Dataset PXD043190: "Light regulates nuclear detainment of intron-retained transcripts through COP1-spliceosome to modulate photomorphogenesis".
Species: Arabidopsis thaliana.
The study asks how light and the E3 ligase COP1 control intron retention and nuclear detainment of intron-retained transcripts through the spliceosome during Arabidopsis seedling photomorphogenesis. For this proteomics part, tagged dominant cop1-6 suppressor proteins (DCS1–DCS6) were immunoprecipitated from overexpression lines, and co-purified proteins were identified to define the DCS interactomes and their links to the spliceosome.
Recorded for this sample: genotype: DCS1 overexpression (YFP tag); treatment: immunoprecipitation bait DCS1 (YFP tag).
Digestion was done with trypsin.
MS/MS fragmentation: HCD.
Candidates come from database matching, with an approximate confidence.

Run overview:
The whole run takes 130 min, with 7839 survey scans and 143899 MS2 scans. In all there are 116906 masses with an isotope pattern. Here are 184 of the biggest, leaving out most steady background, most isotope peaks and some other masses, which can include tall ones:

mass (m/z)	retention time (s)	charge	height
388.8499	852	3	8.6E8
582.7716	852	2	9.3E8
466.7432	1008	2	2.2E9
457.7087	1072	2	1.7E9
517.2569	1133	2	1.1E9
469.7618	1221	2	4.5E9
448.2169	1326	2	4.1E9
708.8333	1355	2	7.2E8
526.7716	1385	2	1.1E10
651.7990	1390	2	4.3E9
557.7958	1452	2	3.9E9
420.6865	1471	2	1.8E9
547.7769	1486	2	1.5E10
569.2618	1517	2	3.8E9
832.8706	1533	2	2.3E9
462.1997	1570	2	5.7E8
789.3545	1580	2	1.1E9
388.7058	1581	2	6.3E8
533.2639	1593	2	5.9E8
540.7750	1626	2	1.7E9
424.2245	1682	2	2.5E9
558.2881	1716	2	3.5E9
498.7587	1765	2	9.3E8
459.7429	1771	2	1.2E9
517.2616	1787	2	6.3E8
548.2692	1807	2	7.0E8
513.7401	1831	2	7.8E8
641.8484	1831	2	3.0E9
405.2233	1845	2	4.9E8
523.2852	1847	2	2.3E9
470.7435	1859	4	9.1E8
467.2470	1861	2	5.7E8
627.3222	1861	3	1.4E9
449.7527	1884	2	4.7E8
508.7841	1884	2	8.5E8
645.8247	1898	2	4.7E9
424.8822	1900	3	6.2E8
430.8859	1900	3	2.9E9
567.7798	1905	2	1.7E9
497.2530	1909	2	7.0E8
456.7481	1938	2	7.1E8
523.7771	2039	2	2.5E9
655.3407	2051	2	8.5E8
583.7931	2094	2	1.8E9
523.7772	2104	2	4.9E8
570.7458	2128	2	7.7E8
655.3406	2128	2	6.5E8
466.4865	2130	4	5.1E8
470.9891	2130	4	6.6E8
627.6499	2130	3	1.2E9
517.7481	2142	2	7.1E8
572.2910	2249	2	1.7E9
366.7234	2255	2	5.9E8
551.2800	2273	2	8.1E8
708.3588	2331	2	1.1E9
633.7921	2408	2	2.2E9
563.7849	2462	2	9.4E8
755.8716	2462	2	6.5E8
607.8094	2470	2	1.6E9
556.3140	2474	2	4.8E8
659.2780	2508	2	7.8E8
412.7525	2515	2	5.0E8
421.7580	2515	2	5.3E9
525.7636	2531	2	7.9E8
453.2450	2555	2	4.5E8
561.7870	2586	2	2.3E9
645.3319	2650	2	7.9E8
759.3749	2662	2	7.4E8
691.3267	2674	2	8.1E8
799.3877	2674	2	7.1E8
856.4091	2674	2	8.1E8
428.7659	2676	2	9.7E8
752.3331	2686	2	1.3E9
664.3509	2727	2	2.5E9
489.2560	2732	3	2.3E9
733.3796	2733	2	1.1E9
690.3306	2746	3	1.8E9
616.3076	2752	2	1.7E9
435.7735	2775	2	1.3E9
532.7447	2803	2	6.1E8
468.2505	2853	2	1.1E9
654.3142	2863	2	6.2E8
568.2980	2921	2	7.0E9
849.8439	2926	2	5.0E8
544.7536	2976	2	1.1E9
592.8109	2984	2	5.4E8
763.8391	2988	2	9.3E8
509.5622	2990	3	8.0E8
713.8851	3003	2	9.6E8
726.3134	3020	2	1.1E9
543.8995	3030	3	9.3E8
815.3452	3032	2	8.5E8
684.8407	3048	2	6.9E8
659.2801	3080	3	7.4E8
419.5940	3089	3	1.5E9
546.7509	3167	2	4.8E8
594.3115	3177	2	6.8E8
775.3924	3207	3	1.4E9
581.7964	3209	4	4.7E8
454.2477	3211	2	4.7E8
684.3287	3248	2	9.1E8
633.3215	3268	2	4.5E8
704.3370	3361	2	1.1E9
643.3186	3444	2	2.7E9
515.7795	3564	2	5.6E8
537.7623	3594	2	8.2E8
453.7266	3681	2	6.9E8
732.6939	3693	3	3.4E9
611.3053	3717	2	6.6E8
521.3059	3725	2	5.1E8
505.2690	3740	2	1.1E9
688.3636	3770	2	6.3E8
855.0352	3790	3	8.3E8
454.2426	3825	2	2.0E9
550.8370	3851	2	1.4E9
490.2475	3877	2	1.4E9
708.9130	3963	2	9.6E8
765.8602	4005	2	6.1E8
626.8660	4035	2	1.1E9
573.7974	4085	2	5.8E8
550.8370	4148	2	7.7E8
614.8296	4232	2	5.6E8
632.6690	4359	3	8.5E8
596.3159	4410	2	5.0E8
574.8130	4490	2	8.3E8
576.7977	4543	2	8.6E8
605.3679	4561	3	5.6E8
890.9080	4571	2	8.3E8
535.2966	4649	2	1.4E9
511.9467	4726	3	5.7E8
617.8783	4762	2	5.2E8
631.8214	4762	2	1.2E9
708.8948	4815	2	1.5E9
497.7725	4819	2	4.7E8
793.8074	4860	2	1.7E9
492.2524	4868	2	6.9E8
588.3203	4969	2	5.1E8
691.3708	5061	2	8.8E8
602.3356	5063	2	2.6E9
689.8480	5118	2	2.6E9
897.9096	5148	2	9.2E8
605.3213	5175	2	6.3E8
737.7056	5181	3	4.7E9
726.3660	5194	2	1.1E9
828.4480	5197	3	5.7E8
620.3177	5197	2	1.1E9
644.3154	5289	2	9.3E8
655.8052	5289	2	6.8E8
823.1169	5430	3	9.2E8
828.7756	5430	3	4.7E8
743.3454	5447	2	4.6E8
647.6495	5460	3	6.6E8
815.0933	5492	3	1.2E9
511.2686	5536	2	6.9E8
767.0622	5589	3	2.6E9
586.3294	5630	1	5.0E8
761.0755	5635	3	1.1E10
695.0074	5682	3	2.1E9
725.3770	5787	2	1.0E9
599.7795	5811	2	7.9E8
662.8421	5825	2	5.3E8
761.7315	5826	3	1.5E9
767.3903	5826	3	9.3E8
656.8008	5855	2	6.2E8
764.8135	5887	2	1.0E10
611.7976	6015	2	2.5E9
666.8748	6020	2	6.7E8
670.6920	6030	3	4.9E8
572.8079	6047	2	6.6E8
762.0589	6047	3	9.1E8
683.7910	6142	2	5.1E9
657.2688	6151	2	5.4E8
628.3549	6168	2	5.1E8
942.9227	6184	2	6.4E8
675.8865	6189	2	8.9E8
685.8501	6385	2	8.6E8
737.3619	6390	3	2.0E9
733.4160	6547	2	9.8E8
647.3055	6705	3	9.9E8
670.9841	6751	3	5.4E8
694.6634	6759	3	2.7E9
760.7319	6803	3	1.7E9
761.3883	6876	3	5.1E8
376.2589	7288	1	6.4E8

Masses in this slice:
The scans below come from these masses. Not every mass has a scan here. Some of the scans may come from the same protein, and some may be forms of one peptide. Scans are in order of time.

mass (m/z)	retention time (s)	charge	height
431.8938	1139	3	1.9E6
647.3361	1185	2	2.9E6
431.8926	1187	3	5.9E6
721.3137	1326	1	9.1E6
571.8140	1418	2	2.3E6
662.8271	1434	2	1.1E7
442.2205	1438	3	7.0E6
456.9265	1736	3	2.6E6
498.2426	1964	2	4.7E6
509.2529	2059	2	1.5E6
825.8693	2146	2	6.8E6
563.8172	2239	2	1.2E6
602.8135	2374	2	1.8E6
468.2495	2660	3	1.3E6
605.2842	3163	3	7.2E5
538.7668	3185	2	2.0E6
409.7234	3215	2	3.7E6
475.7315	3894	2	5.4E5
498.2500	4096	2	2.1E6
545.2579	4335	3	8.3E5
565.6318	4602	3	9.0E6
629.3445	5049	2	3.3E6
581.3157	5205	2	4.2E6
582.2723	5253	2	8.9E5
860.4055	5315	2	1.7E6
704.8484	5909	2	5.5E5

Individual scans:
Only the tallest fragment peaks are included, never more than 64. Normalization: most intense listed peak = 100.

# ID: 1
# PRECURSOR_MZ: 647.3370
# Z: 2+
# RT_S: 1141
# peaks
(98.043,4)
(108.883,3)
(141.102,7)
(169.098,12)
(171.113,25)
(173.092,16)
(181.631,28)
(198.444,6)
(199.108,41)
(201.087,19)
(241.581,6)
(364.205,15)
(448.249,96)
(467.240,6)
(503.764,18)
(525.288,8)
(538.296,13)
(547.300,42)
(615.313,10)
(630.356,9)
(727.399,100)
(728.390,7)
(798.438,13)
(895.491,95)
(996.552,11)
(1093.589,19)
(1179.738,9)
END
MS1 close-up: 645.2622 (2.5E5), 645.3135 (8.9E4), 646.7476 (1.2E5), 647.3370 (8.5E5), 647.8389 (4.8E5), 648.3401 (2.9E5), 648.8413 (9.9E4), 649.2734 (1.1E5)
Marked peaks: y6 at 727.399; y8^2+ at 448.249; y8 at 895.491; y10^2+ at 547.300; int(PT) at 199.108; int(PT-CO) at 171.113; y10 at 1093.589; b2 at 201.087; a2 at 173.092; y6^2+ at 364.205; y7 at 798.438; y10-H2O^2+ at 538.296; int(PA) at 169.098; int(PA-CO) at 141.102
Match: AEPTPAPPKEEK
Certainty: 0.99

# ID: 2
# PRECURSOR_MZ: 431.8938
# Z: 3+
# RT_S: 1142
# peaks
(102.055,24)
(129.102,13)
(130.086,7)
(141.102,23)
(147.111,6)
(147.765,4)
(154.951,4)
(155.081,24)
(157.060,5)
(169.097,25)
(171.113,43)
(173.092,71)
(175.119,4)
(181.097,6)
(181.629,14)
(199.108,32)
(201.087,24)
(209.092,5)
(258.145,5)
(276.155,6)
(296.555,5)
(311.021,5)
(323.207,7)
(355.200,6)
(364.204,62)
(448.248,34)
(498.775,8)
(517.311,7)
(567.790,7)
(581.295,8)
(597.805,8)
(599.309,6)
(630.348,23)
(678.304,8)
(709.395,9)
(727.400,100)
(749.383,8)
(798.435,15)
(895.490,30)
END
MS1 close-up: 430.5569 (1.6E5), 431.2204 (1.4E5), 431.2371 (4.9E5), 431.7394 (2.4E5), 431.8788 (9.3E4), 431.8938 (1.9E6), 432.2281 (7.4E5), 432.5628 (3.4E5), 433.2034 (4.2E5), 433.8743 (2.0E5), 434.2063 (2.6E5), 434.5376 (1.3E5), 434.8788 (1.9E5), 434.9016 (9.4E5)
Same neutral mass as scan 1, in a different charge state and at about the same time. Shared peaks include scan 1's b2, y6, y6^2+, y7, y8 and y8^2+.
Marked peaks: y6 at 727.400; a2 at 173.092; y6^2+ at 364.204; int(PT-CO) at 171.113; y8^2+ at 448.248; int(PT) at 199.108; y8 at 895.490; int(PA) at 169.097; E immonium at 102.055; b2 at 201.087; y5 at 630.348; int(PA-CO) at 141.102; y7 at 798.435; y1-H2O at 129.102; y6-H2O at 709.395; int(PPKEE) at 581.295; y9^2+ at 498.775; int(PPK) at 323.207; y1-NH3 at 130.086; y6-H2O^2+ at 355.200; int(PT-H2O) at 181.097; y1 at 147.111; y2 at 276.155; y2-H2O at 258.145
Match: AEPTPAPPKEEK
Certainty: 0.99

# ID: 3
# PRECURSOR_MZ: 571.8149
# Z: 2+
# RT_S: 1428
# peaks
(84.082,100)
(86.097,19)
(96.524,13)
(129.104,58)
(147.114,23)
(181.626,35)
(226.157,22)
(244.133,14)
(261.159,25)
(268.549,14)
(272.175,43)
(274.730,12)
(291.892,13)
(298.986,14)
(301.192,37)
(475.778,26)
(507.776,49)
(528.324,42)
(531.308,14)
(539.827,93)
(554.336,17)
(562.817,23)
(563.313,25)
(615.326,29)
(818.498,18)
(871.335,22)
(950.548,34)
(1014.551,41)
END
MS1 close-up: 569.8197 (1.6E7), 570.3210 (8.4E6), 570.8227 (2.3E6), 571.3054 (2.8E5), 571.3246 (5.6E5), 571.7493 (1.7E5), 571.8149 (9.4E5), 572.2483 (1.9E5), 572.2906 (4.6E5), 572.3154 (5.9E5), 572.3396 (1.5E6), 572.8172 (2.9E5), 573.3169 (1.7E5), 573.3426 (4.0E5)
Marked peaks: K-NH3 immonium at 84.082; prec-CH4SO^2+ at 539.827; y1-H2O at 129.104; y9^2+ at 507.776; y5 at 528.324; y9 at 1014.551; y9-CH4SO at 950.548; b5 at 615.326; y9-CH4SO^2+ at 475.778; prec-NH3^2+ at 563.313; y2 at 261.159; prec-H2O^2+ at 562.817; y1 at 147.114; b2 at 226.157; L/I immonium at 86.097; y2-NH3 at 244.133
Match: KPEIM(ox)PGLNK
Certainty: 0.99

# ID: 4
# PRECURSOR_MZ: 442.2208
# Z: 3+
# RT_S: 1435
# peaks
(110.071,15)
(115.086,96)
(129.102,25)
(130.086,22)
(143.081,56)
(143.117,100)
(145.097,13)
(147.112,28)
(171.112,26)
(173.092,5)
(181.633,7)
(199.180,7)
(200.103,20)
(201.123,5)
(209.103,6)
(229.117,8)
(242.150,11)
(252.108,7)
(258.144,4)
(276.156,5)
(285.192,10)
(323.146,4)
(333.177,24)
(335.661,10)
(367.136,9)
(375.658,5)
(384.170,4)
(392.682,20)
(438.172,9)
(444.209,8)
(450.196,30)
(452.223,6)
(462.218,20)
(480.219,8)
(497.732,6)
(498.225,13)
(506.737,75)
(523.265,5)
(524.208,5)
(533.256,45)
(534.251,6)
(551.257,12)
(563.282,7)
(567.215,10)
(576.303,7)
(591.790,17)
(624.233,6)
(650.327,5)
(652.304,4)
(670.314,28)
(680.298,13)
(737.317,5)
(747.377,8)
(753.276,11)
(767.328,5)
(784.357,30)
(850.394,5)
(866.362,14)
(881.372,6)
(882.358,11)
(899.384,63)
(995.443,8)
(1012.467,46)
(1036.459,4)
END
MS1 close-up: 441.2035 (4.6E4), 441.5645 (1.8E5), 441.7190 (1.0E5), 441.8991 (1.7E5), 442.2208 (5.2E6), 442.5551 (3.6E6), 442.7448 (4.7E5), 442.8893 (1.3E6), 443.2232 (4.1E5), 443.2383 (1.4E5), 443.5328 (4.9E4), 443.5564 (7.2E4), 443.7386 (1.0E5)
Marked peaks: int(GI-CO) at 143.117; a2 at 115.086; y9^2+ at 506.737; y8 at 899.384; b2 at 143.081; y9 at 1012.467; y5 at 533.256; y7 at 784.357; y8^2+ at 450.196; y1 at 147.112; y6 at 670.314; int(GI) at 171.112; y1-H2O at 129.102; y3 at 333.177; y1-NH3 at 130.086; y7^2+ at 392.682; b3 at 200.103; y4 at 462.218; y11^2+ at 591.790; H immonium at 110.071; y9-NH3^2+ at 498.225; int(AGI) at 242.150; y8-NH3 at 882.358; y6^2+ at 335.661; int(DNH) at 367.136; int(DNHA) at 438.172; y9-NH3 at 995.443; int(LDNH) at 480.219; int(LD) at 229.117; y4-H2O at 444.209; int(NH) at 252.108; y10^2+ at 563.282; y9-H2O^2+ at 497.732; y8-H2O at 881.372; int(HA) at 209.103; y7-NH3 at 767.328; y2 at 276.156; int(LD-CO) at 201.123; y6-H2O at 652.304; y2-H2O at 258.144; y7-NH3^2+ at 384.170; int(NHA) at 323.146
Match: AAGILDNHAEGEK
Certainty: 0.99

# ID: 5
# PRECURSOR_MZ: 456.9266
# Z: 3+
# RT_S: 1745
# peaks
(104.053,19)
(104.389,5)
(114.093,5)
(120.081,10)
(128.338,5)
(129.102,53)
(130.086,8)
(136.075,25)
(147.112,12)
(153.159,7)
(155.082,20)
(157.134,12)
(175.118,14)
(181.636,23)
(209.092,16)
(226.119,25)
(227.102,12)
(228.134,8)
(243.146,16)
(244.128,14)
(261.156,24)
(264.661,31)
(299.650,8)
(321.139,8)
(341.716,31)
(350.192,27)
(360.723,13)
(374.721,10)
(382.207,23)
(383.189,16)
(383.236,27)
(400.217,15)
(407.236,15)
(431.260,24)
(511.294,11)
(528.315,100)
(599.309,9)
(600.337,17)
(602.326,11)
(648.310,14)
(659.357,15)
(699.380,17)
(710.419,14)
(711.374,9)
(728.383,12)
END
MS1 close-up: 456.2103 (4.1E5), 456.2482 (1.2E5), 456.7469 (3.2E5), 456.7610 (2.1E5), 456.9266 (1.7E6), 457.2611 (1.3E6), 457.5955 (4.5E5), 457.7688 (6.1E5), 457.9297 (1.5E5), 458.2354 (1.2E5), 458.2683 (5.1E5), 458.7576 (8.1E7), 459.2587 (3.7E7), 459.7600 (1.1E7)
Compared with scan 3, the neutral mass is about 226.14 Da heavier. Recurring here: that scan's y1, y2 and y5.
Marked peaks: y5 at 528.315; y1-H2O at 129.102; y5^2+ at 264.661; b2-NH3 at 226.119; y2 at 261.156; y4 at 431.260; int(PGLN) at 382.207; M immonium at 104.053; b2 at 243.146; y6 at 659.357; b6 at 710.419; y2-NH3 at 244.128; y1 at 147.112; y5-NH3 at 511.294; y1-NH3 at 130.086
Match: NKKPEIMPGLNK
Certainty: 0.99

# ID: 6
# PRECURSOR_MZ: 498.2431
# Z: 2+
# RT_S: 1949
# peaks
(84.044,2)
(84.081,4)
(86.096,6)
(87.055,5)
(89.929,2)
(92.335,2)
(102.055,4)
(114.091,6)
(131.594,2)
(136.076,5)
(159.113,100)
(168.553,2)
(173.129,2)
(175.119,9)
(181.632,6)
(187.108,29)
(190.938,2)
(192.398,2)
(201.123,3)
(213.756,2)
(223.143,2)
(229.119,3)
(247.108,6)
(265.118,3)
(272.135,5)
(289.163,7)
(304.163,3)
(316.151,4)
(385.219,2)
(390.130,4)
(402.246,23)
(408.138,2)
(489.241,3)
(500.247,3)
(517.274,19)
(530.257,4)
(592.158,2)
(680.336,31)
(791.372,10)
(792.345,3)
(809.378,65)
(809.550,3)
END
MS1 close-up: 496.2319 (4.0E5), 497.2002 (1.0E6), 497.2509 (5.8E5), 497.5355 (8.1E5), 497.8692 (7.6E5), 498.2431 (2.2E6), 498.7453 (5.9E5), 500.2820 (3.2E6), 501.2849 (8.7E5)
Marked peaks: a2 at 159.113; y6 at 809.378; y5 at 680.336; b2 at 187.108; y3 at 402.246; y4 at 517.274; y6-H2O at 791.372; y1 at 175.119; y2 at 289.163; L/I immonium at 86.096; y2-NH3 at 272.135; Y immonium at 136.076; N immonium at 87.055; b3 at 316.151; int(EYD-H2O) at 390.130; E immonium at 102.055; int(VE-CO) at 201.123; y4-NH3 at 500.247; int(VE) at 229.119; prec-H2O^2+ at 489.241; y3-NH3 at 385.219; E-H2O immonium at 84.044; int(EYD) at 408.138
Match: SVEYDLNR
Certainty: 0.99

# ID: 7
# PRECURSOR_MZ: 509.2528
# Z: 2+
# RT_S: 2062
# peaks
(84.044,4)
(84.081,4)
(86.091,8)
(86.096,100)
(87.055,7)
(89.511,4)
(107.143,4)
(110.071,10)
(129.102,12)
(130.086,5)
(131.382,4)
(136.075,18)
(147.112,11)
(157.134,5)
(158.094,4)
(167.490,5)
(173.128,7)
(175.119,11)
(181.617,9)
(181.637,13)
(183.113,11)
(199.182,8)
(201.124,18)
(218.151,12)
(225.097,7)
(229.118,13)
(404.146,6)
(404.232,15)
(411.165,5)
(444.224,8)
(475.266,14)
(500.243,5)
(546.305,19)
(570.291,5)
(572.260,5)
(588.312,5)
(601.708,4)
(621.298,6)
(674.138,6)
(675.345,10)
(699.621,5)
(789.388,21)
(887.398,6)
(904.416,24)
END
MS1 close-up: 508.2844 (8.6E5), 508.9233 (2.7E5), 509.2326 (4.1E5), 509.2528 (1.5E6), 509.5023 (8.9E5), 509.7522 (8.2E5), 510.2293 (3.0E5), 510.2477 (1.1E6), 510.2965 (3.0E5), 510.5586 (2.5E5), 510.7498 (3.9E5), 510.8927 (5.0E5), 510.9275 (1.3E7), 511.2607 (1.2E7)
Marked peaks: L/I immonium at 86.096; y8 at 904.416; y7 at 789.388; y5 at 546.305; a2 at 201.124; y3 at 404.232; y4 at 475.266; b2 at 229.118; y2 at 218.151; y1-H2O at 129.102; y1 at 147.112; y6 at 675.345; N immonium at 87.055; y8-NH3 at 887.398; prec-H2O^2+ at 500.243; y1-NH3 at 130.086; K-NH3 immonium at 84.081; E-H2O immonium at 84.044
Match: LDNEAAWAK
Certainty: 0.99

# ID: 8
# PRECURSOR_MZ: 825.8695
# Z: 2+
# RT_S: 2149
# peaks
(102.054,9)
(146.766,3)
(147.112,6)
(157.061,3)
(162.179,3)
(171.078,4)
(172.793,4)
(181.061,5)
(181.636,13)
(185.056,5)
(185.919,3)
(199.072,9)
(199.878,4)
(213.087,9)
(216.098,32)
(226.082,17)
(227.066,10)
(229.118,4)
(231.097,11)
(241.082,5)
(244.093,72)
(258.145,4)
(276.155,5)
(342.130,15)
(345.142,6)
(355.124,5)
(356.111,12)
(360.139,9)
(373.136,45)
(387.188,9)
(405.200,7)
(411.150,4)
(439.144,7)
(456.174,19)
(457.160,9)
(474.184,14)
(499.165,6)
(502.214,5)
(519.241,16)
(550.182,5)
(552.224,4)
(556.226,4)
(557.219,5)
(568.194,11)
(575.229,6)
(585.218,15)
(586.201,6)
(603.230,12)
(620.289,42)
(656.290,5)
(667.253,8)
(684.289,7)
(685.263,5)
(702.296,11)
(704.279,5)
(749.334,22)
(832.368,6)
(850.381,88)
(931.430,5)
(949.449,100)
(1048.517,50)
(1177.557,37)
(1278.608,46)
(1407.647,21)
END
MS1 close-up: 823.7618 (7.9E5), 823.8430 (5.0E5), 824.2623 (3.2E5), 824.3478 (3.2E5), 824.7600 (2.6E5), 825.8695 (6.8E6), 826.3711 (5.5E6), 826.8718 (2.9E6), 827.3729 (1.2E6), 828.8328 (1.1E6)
Marked peaks: y8 at 949.449; y7 at 850.381; b2 at 244.093; y9 at 1048.517; y11 at 1278.608; b3 at 373.136; y5 at 620.289; y10 at 1177.557; a2 at 216.098; y6 at 749.334; y12 at 1407.647; b4-H2O at 456.174; b2-H2O at 226.082; y4 at 519.241; b5-H2O at 585.218; int(EET-H2O) at 342.130; b4 at 474.184; b5 at 603.230; b3-NH3 at 356.111; int(ET) at 231.097; b6 at 702.296; b2-NH3 at 227.066; y3-H2O at 387.188; E immonium at 102.054; int(ET-H2O) at 213.087; b4-NH3 at 457.160; int(EET) at 360.139; b6-H2O at 684.289; y3 at 405.200; a3 at 345.142; a5 at 575.229; b5-NH3 at 586.201; y7-H2O at 832.368; y1 at 147.112; b3-H2O at 355.124; b6-NH3 at 685.263; y4-NH3 at 502.214; y8-H2O at 931.430; y2 at 276.155; y2-H2O at 258.145; int(EV) at 229.118
Match: NEETEVVTETNEEK
Certainty: 0.99

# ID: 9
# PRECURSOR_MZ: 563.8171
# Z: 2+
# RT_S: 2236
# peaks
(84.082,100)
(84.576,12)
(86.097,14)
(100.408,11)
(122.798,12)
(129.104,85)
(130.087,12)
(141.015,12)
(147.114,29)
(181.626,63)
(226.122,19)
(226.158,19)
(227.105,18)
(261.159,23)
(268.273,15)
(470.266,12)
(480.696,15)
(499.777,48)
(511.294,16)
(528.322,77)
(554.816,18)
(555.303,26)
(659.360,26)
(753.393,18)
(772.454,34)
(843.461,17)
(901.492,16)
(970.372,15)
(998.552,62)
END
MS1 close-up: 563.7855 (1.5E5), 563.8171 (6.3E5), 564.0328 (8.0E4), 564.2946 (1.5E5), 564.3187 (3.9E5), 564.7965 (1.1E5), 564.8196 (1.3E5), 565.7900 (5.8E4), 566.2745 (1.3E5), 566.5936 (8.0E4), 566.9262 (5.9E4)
Relative to scan 3, this peptide measures about 16.00 Da lighter. Recurring here: scan 3's b2, y1, y2 and y5. Shifted by that mass, divided by the ion's charge: that scan's y9 to 998.552, y9^2+ to 499.777.
Marked peaks: K-NH3 immonium at 84.082; y1-H2O at 129.104; y5 at 528.322; y9 at 998.552; y9^2+ at 499.777; y7 at 772.454; y1 at 147.114; y6 at 659.360; prec-NH3^2+ at 555.303; y2 at 261.159; b2 at 226.158; b7 at 753.393; int(PE) at 227.105; prec-H2O^2+ at 554.816; y8 at 901.492; y5-NH3 at 511.294; L/I immonium at 86.097; y1-NH3 at 130.087
Match: KPEIMPGLNK
Certainty: 0.99

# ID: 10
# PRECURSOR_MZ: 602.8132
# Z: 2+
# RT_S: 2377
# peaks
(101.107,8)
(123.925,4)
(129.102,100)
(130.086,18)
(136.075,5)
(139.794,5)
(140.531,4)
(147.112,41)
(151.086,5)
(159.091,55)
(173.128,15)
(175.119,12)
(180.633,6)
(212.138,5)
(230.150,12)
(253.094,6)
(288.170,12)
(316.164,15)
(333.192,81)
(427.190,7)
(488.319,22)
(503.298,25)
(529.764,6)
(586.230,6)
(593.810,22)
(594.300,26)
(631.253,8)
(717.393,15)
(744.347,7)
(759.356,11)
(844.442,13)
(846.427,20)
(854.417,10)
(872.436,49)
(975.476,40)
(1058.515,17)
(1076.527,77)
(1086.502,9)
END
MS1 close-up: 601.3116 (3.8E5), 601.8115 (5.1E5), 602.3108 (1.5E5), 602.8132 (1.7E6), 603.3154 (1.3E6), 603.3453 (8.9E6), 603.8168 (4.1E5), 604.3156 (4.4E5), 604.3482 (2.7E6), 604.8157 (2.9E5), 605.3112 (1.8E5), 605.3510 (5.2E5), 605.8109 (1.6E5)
Marked peaks: y1-H2O at 129.102; y2 at 333.192; y9 at 1076.527; W immonium at 159.091; b8 at 872.436; y1 at 147.112; y8 at 975.476; prec-NH3^2+ at 594.300; y4 at 503.298; prec-H2O^2+ at 593.810; y1-NH3 at 130.086; b9 at 1058.515; y6 at 717.393; y2-NH3 at 316.164; a8 at 844.442; b2 at 230.150; b7 at 759.356; b8-H2O at 854.417; a1 at 101.107; b5-NH3 at 586.230; b9^2+ at 529.764; b2-H2O at 212.138
Match: KTEEDVGIWK
Certainty: 0.99

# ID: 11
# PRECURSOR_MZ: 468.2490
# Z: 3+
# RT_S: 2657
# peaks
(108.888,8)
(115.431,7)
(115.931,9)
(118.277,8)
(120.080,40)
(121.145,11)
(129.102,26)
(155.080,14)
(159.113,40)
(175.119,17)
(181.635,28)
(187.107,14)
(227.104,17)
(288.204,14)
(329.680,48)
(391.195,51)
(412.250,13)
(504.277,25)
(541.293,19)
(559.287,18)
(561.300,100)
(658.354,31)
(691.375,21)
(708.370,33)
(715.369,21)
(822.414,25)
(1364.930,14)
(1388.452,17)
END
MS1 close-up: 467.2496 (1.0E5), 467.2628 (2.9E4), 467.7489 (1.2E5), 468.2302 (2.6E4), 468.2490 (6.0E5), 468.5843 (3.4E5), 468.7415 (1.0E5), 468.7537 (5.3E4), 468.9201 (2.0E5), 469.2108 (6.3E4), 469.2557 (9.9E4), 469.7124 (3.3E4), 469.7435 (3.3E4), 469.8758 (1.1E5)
Marked peaks: y5 at 561.300; y3 at 391.195; y6^2+ at 329.680; a2 at 159.113; F immonium at 120.080; y6 at 658.354; y4 at 504.277; y7 at 715.369; b5 at 541.293; y1 at 175.119; int(PE) at 227.104; b2 at 187.107; int(GP) at 155.080; b4 at 412.250
Match: SVKPEFGPGISER
Certainty: 0.99

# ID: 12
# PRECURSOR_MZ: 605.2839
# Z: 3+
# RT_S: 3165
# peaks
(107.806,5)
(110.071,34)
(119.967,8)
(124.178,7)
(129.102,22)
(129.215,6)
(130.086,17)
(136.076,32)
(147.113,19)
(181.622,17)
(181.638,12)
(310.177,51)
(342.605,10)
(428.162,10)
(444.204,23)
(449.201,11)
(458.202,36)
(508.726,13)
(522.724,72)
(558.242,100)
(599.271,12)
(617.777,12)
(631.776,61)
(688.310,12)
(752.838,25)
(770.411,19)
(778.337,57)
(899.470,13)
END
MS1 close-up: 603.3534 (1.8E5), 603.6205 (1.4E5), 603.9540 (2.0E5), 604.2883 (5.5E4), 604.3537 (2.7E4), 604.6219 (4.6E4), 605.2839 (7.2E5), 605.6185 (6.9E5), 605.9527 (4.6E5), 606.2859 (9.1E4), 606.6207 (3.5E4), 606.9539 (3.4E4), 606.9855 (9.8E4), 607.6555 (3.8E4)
Marked peaks: b9^2+ at 558.242; b8^2+ at 522.724; b10^2+ at 631.776; b6 at 778.337; y2 at 310.177; b7^2+ at 458.202; H immonium at 110.071; Y immonium at 136.076; b12^2+ at 752.838; y1-H2O at 129.102; y1 at 147.113; y6 at 770.411; y1-NH3 at 130.086; b7-H2O^2+ at 449.201
Match: RFETEDHEAFIEYK
Certainty: 0.99

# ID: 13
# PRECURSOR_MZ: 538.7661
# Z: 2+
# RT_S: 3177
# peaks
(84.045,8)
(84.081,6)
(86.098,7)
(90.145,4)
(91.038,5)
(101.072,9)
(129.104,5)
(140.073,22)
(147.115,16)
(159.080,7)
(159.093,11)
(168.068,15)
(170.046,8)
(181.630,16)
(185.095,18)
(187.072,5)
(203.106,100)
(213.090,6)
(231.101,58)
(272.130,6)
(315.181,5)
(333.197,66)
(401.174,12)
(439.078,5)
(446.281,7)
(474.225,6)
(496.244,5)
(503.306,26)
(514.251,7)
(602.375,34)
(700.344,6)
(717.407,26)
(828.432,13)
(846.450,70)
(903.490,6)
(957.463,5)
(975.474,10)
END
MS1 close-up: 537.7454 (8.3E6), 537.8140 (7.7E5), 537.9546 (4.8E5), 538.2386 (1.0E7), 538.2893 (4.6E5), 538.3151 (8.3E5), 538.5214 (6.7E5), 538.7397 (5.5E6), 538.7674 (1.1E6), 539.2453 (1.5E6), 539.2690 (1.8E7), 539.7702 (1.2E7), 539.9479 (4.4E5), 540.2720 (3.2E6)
Against scan 10, the neutral mass is about 128.09 Da lighter. The peaks in common include that scan's y1, y2, y4 and y6.
Marked peaks: a2 at 203.106; y7 at 846.450; y2 at 333.197; b2 at 231.101; y5 at 602.375; y4 at 503.306; y6 at 717.407; y1 at 147.115; y7-H2O at 828.432; int(EDVG) at 401.174; W immonium at 159.093; E-H2O immonium at 84.045; y3 at 446.281; L/I immonium at 86.098; int(DVG) at 272.130; b2-H2O at 213.090; K-NH3 immonium at 84.081; y1-H2O at 129.104
Match: TEEDVGIWK
Certainty: 0.99

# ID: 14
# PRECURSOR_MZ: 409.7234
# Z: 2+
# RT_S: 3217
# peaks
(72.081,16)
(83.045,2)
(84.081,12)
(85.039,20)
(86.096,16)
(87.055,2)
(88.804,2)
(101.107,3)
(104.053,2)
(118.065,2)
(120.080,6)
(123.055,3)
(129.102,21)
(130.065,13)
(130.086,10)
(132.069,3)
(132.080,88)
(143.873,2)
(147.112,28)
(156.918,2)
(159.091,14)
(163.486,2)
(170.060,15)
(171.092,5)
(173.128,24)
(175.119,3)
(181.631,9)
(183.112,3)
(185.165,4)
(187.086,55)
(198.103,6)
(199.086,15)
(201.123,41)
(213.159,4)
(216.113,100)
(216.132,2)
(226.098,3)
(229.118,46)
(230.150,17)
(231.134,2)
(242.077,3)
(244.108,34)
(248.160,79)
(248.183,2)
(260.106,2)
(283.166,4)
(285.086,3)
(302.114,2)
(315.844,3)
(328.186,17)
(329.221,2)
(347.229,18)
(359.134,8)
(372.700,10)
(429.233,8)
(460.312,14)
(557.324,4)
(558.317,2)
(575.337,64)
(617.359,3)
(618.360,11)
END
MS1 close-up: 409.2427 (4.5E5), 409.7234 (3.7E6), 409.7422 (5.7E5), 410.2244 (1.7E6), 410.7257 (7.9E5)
Marked peaks: a2 at 216.113; y2 at 248.160; y5 at 575.337; int(DL) at 229.118; int(VT) at 201.123; b2 at 244.108; y1 at 147.112; int(VT-CO) at 173.128; y1-H2O at 129.102; y3 at 347.229; int(DLV) at 328.186; y2-H2O at 230.150; V immonium at 72.081; L/I immonium at 86.096; y4 at 460.312; W immonium at 159.091; K-NH3 immonium at 84.081; y6-NH3^2+ at 372.700; y1-NH3 at 130.086; b3 at 359.134; int(DLVT) at 429.233; y5-H2O at 557.324; int(LV) at 213.159; int(LV-CO) at 185.165; K immonium at 101.107; int(VT-H2O) at 183.112; b2-H2O at 226.098; y5-NH3 at 558.317; int(WD) at 302.114; y2-NH3 at 231.134; y3-H2O at 329.221
Match: GWDLVTK
Certainty: 0.98

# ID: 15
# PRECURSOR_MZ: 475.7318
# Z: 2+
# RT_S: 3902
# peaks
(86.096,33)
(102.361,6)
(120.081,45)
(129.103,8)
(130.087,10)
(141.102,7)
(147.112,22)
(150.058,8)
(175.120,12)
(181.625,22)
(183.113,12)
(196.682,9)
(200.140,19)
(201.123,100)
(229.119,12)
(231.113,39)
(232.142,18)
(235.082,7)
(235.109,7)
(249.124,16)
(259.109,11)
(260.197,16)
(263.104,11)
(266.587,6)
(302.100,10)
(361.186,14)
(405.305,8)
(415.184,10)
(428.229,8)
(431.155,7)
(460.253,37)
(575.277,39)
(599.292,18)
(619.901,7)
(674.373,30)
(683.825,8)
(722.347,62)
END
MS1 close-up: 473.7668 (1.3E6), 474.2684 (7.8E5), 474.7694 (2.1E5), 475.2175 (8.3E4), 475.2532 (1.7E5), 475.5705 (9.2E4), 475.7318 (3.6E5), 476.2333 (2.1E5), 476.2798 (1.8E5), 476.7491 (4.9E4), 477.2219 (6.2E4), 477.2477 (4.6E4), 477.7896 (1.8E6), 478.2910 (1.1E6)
Marked peaks: a2 at 201.123; y6 at 722.347; F immonium at 120.081; y5 at 575.277; y4 at 460.253; L/I immonium at 86.096; y2 at 232.142; y3 at 361.186; b2 at 229.119; y1 at 175.120; int(FD) at 263.104; int(FD-CO) at 235.109
Match: DIFDVEGR
Certainty: 0.95

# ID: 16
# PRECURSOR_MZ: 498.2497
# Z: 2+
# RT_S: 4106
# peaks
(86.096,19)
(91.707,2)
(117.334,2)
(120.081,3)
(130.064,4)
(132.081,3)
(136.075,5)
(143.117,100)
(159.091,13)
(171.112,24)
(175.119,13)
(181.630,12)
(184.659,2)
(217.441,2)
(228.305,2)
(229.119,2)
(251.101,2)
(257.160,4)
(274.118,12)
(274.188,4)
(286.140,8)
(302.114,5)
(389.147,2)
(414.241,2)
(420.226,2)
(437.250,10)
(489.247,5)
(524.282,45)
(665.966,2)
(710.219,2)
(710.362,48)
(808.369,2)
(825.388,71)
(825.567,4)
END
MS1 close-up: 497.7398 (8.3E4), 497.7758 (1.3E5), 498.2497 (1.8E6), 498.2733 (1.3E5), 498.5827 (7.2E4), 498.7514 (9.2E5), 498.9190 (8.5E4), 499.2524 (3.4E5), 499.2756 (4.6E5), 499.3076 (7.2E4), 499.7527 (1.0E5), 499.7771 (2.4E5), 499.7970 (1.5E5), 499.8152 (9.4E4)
Marked peaks: a2 at 143.117; y6 at 825.388; y5 at 710.362; y4 at 524.282; b2 at 171.112; L/I immonium at 86.096; W immonium at 159.091; y1 at 175.119; int(WS) at 274.118; y3 at 437.250; b3 at 286.140; int(DW) at 302.114; prec-H2O^2+ at 489.247; Y immonium at 136.075; y2 at 274.188; y2-NH3 at 257.160; int(SY) at 251.101; y3-NH3 at 420.226; y6-NH3 at 808.369; int(ID) at 229.119; int(DWS) at 389.147
Match: GIDWSYVR
Certainty: 0.99

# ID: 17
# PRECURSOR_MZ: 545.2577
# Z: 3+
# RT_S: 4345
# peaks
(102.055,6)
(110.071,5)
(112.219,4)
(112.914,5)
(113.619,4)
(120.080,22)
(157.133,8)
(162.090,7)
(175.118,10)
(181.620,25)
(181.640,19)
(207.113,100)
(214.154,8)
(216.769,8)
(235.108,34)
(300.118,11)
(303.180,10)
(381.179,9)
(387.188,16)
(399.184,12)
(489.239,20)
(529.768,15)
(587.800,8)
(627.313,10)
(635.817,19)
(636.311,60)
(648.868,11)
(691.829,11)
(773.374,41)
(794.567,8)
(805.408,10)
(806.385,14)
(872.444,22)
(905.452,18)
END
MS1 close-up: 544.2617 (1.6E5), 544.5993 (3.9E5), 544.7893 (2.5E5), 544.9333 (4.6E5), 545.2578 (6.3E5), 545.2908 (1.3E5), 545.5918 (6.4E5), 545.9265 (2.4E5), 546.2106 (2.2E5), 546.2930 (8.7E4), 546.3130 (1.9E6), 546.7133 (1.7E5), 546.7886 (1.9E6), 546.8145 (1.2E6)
Marked peaks: a2 at 207.113; y5 at 636.311; y6 at 773.374; b2 at 235.108; y7 at 872.444; F immonium at 120.080; y4 at 489.239; y11^2+ at 635.817; y6^2+ at 387.188; y9^2+ at 529.768; y12-NH3^2+ at 691.829; int(PDS) at 300.118; y1 at 175.118; y2 at 303.180; E immonium at 102.055; H immonium at 110.071
Match: SFEPDSVVHFGEQR
Certainty: 0.99

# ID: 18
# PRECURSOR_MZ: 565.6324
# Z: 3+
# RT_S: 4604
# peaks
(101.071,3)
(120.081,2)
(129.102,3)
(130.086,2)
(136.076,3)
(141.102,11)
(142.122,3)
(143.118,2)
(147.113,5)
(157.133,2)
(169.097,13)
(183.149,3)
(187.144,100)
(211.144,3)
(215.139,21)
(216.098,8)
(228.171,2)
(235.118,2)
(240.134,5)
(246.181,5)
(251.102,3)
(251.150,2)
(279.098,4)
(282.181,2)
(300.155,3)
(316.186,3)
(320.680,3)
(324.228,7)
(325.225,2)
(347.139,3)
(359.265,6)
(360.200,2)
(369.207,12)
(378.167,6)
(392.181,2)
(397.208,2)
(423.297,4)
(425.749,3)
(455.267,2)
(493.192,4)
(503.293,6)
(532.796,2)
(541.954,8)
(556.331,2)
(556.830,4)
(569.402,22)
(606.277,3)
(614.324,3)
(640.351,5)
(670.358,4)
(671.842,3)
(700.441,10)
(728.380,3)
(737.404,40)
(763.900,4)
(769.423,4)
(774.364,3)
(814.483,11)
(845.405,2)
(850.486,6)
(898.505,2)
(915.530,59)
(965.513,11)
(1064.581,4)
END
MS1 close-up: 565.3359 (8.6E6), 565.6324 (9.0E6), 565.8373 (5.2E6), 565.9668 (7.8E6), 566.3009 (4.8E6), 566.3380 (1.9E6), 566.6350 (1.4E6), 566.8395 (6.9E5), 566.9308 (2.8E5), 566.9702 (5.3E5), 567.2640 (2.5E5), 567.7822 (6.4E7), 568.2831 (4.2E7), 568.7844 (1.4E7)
Marked peaks: y6 at 737.404; b2 at 169.097; y6^2+ at 369.207; y8 at 965.513; a2 at 141.102; y14^3+ at 541.954; y7 at 850.486; int(DYV) at 378.167; y4 at 503.293; b3 at 240.134; y5 at 640.351; y9 at 1064.581; int(DYVD) at 493.192; y13^2+ at 763.900; y7^2+ at 425.749; int(ALD) at 300.155; Y immonium at 136.076; y5^2+ at 320.680; y12^2+ at 728.380; y10^2+ at 614.324; y11^2+ at 671.842; Q immonium at 101.071; int(PALD) at 397.208; b8 at 845.405; int(LDY) at 392.181; int(PAL) at 282.181; y9^2+ at 532.796; y6-H2O^2+ at 360.200
Match: APALDYVDIPHSQIR
Certainty: 0.99

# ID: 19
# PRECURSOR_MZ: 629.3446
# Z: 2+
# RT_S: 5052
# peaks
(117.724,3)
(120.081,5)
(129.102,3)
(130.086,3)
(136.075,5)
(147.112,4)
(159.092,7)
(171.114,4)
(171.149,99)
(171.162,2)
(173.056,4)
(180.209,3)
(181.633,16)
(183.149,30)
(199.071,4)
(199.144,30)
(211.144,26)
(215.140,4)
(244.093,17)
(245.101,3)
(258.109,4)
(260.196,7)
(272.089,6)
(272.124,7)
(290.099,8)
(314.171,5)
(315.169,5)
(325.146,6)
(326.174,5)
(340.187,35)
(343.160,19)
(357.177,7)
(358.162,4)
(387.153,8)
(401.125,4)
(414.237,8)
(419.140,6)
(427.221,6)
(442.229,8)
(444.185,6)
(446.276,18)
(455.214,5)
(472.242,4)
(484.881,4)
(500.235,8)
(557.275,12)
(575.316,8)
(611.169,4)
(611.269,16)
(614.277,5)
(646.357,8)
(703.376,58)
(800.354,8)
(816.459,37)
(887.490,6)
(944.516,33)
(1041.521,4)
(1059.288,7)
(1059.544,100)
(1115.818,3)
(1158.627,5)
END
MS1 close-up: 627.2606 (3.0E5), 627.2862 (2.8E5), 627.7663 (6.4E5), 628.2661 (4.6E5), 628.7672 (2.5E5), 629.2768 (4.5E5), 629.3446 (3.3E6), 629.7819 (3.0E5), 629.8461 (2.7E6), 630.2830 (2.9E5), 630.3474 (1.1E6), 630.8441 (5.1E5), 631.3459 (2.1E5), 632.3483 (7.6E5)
Marked peaks: y10 at 1059.544; a2 at 171.149; y6 at 703.376; y7 at 816.459; y9 at 944.516; b2 at 199.144; int(VDGA) at 343.160; y3 at 446.276; int(DGA) at 244.093; y4 at 575.316; b5 at 442.229; y5 at 646.357; int(VDG) at 272.124; W immonium at 159.092; int(DGAI) at 357.177; y2 at 260.196; y8 at 887.490; int(GAEW) at 444.185; b3 at 314.171; int(DG) at 173.056; y1 at 147.112; int(GAE) at 258.109; int(IG) at 171.114; y1-H2O at 129.102; y1-NH3 at 130.086
Match: VVDGAIGAEWLK
Certainty: 0.99

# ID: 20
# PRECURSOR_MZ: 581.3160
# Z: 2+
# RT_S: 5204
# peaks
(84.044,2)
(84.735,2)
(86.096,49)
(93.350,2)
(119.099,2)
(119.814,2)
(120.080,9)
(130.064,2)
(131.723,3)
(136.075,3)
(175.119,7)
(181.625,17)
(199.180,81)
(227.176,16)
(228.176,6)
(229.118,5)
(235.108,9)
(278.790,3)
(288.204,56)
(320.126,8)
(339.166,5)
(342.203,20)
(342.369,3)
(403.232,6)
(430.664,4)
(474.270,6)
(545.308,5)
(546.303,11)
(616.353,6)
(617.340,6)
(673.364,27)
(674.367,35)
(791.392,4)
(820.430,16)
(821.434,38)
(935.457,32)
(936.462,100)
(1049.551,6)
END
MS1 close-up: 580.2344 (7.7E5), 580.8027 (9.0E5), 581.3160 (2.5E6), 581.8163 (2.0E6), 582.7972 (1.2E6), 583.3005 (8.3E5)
Marked peaks: a2 at 199.180; y2 at 288.204; L/I immonium at 86.096; y9 at 935.457; y7 at 673.364; b3 at 342.203; y8 at 820.430; b2 at 227.176; F immonium at 120.080; int(DFG) at 320.126; y1 at 175.119; y6 at 616.353; b6 at 617.340; y4 at 474.270; y3 at 403.232; y5 at 545.308; int(ID) at 229.118
Match: LIDFGAAADLR
Certainty: 0.99

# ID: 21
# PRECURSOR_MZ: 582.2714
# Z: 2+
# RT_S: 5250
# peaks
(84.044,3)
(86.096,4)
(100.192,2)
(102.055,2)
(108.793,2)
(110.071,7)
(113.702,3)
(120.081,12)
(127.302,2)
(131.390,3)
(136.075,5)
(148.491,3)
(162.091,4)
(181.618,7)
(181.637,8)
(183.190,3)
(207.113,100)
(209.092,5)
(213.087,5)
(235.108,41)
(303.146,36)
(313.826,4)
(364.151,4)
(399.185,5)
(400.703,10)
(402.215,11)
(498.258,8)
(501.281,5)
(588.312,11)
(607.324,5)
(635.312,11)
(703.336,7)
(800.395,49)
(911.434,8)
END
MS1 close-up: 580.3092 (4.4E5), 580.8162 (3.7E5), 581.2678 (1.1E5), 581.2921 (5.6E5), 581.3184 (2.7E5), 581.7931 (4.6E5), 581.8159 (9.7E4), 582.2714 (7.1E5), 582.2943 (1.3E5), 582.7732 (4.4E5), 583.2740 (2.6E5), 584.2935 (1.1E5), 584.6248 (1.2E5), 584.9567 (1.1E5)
Against scan 17, the neutral mass is about 470.22 Da lighter. Shared peaks include scan 17's b2. Moved by the same mass, divided by the ion's charge: that scan's y6 to 303.146 (y2 here), y7 to 402.215 (y3 here), y11^2+ to 400.703 (y7^2+ here).
Marked peaks: a2 at 207.113; y7 at 800.395; b2 at 235.108; y2 at 303.146; F immonium at 120.081; y5 at 588.312; y3 at 402.215; int(PDSVVH) at 635.312; y7^2+ at 400.703; int(PDSVV) at 498.258; y8-H2O at 911.434; H immonium at 110.071; y6 at 703.336; y4 at 501.281; int(PD) at 213.087; int(PDSV) at 399.185; b3 at 364.151; E-H2O immonium at 84.044; E immonium at 102.055
Match: SFEPDSVVHF
Certainty: 0.99

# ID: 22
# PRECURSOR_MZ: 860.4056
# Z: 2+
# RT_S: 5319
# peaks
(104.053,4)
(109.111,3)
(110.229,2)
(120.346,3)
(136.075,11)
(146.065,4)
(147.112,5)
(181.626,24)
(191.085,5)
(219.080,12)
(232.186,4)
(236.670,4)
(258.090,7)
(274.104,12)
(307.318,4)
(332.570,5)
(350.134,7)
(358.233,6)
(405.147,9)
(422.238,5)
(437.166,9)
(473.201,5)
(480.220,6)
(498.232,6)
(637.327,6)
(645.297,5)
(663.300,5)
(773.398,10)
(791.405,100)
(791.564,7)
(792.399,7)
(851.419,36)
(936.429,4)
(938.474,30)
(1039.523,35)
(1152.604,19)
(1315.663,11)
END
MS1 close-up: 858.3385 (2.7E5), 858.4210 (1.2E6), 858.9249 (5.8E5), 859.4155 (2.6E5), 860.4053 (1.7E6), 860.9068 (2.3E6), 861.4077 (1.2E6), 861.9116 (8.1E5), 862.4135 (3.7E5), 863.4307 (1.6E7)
Marked peaks: y8 at 791.405; y10 at 1039.523; y9 at 938.474; y11 at 1152.604; b2 at 219.080; int(SGE) at 274.104; Y immonium at 136.075; y12 at 1315.663; y8-H2O at 773.398; int(SGEY) at 437.166; b4 at 405.147; b3-H2O at 258.090; int(GEY) at 350.134; int(PGGGTQ) at 498.232; y6 at 637.327; y1 at 147.112; y3 at 422.238; a2 at 191.085; M immonium at 104.053
Match: MSGEYLTFPGGGTQFK
Certainty: 0.99

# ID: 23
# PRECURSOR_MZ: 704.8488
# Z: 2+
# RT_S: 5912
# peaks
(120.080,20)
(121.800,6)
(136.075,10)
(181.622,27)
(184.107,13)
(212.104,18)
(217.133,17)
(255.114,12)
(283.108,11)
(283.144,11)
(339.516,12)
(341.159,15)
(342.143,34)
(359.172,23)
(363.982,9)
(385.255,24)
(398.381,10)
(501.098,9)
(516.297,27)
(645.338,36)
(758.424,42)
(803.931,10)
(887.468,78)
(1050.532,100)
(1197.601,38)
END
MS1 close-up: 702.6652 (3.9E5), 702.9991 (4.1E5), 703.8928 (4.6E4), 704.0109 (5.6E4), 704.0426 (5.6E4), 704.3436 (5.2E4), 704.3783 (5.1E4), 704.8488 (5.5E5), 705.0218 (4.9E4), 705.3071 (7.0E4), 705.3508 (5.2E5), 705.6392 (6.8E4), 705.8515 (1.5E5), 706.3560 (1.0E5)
Marked peaks: y8 at 1050.532; y7 at 887.468; y6 at 758.424; y9 at 1197.601; y5 at 645.338; b3-NH3 at 342.143; y4 at 516.297; y3 at 385.255; b3 at 359.172; F immonium at 120.080; b2 at 212.104; b3-H2O at 341.159; a2 at 184.107; Y immonium at 136.075
Match: NPFYEIEMPIR
Certainty: 0.99

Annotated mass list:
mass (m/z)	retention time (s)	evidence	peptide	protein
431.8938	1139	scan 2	AEPTPAPPKEEK	At1g54220
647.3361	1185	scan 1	AEPTPAPPKEEK	At1g54220
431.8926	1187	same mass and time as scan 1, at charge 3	AEPTPAPPKEEK	At1g54220
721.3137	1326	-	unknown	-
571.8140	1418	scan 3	KPEIM(ox)PGLNK	B12D protein (A0A178V7L9)
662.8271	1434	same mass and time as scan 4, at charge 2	AAGILDNHAEGEK	B12D protein (A0A178V7L9)
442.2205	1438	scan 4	AAGILDNHAEGEK	B12D protein (A0A178V7L9)
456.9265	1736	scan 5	NKKPEIMPGLNK	B12D protein (A0A178V7L9)
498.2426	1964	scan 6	SVEYDLNR	STN8
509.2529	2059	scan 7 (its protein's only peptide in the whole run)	LDNEAAWAK	DUF7725 domain-containing protein (A0A178UAS7) (rests on one peptide)
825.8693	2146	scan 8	NEETEVVTETNEEK	At1g29470
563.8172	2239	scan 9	KPEIMPGLNK	B12D protein (A0A178V7L9)
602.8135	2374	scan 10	KTEEDVGIWK	At1g29470
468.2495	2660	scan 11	SVKPEFGPGISER	AMI1
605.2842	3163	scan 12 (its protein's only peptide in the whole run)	RFETEDHEAFIEYK	At1g77540 (rests on one peptide)
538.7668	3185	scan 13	TEEDVGIWK	At1g29470
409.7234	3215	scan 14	GWDLVTK	STN8
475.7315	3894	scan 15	DIFDVEGR	AMI1
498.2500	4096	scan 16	GIDWSYVR	At1g29470
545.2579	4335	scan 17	SFEPDSVVHFGEQR	SQD1
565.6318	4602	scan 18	APALDYVDIPHSQIR	At1g54220
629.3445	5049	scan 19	VVDGAIGAEWLK	At1g54220
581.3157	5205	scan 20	LIDFGAAADLR	STN8
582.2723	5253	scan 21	SFEPDSVVHF	SQD1
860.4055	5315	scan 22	MSGEYLTFPGGGTQFK	At1g29470
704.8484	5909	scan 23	NPFYEIEMPIR	TRAPPC4

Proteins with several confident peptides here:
- Scans 1, 2, 18 and 19: 3 peptides of Dihydrolipoyllysine-residue acetyltransferase component 3 of pyruvate dehydrogenase complex, mitochondrial (At1g54220, Q5M729). These scans cover residues 212-223, 304-318 and 514-525 of its 539 residues.
- Scans 3, 4, 5 and 9: 3 peptides of B12D protein (AXX17_At3g42170, A0A178V7L9). These scans cover residues 85-97 and 109-120 of its 127 residues.
- Scans 6, 14 and 20: 3 peptides of Serine/threonine-protein kinase STN8, chloroplastic (STN8, Q9LZV4). These scans cover residues 324-334, 419-426 and 447-453 of its 495 residues.
- Scans 8, 10, 13, 16 and 22: 5 peptides of Probable methyltransferase PMT24 (At1g29470, Q6NPR7). These scans cover residues 83-96, 327-342, 472-481 and 612-619 of its 770 residues.
- Scans 11 and 15: 2 peptides of Amidase 1 (AMI1, Q9FR37). These scans cover residues 37-44 and 299-311 of its 425 residues.
- Scans 17 and 21: 2 peptides of UDP-sulfoquinovose synthase, chloroplastic (SQD1, O48917). These scans cover residues 171-184 of its 477 residues.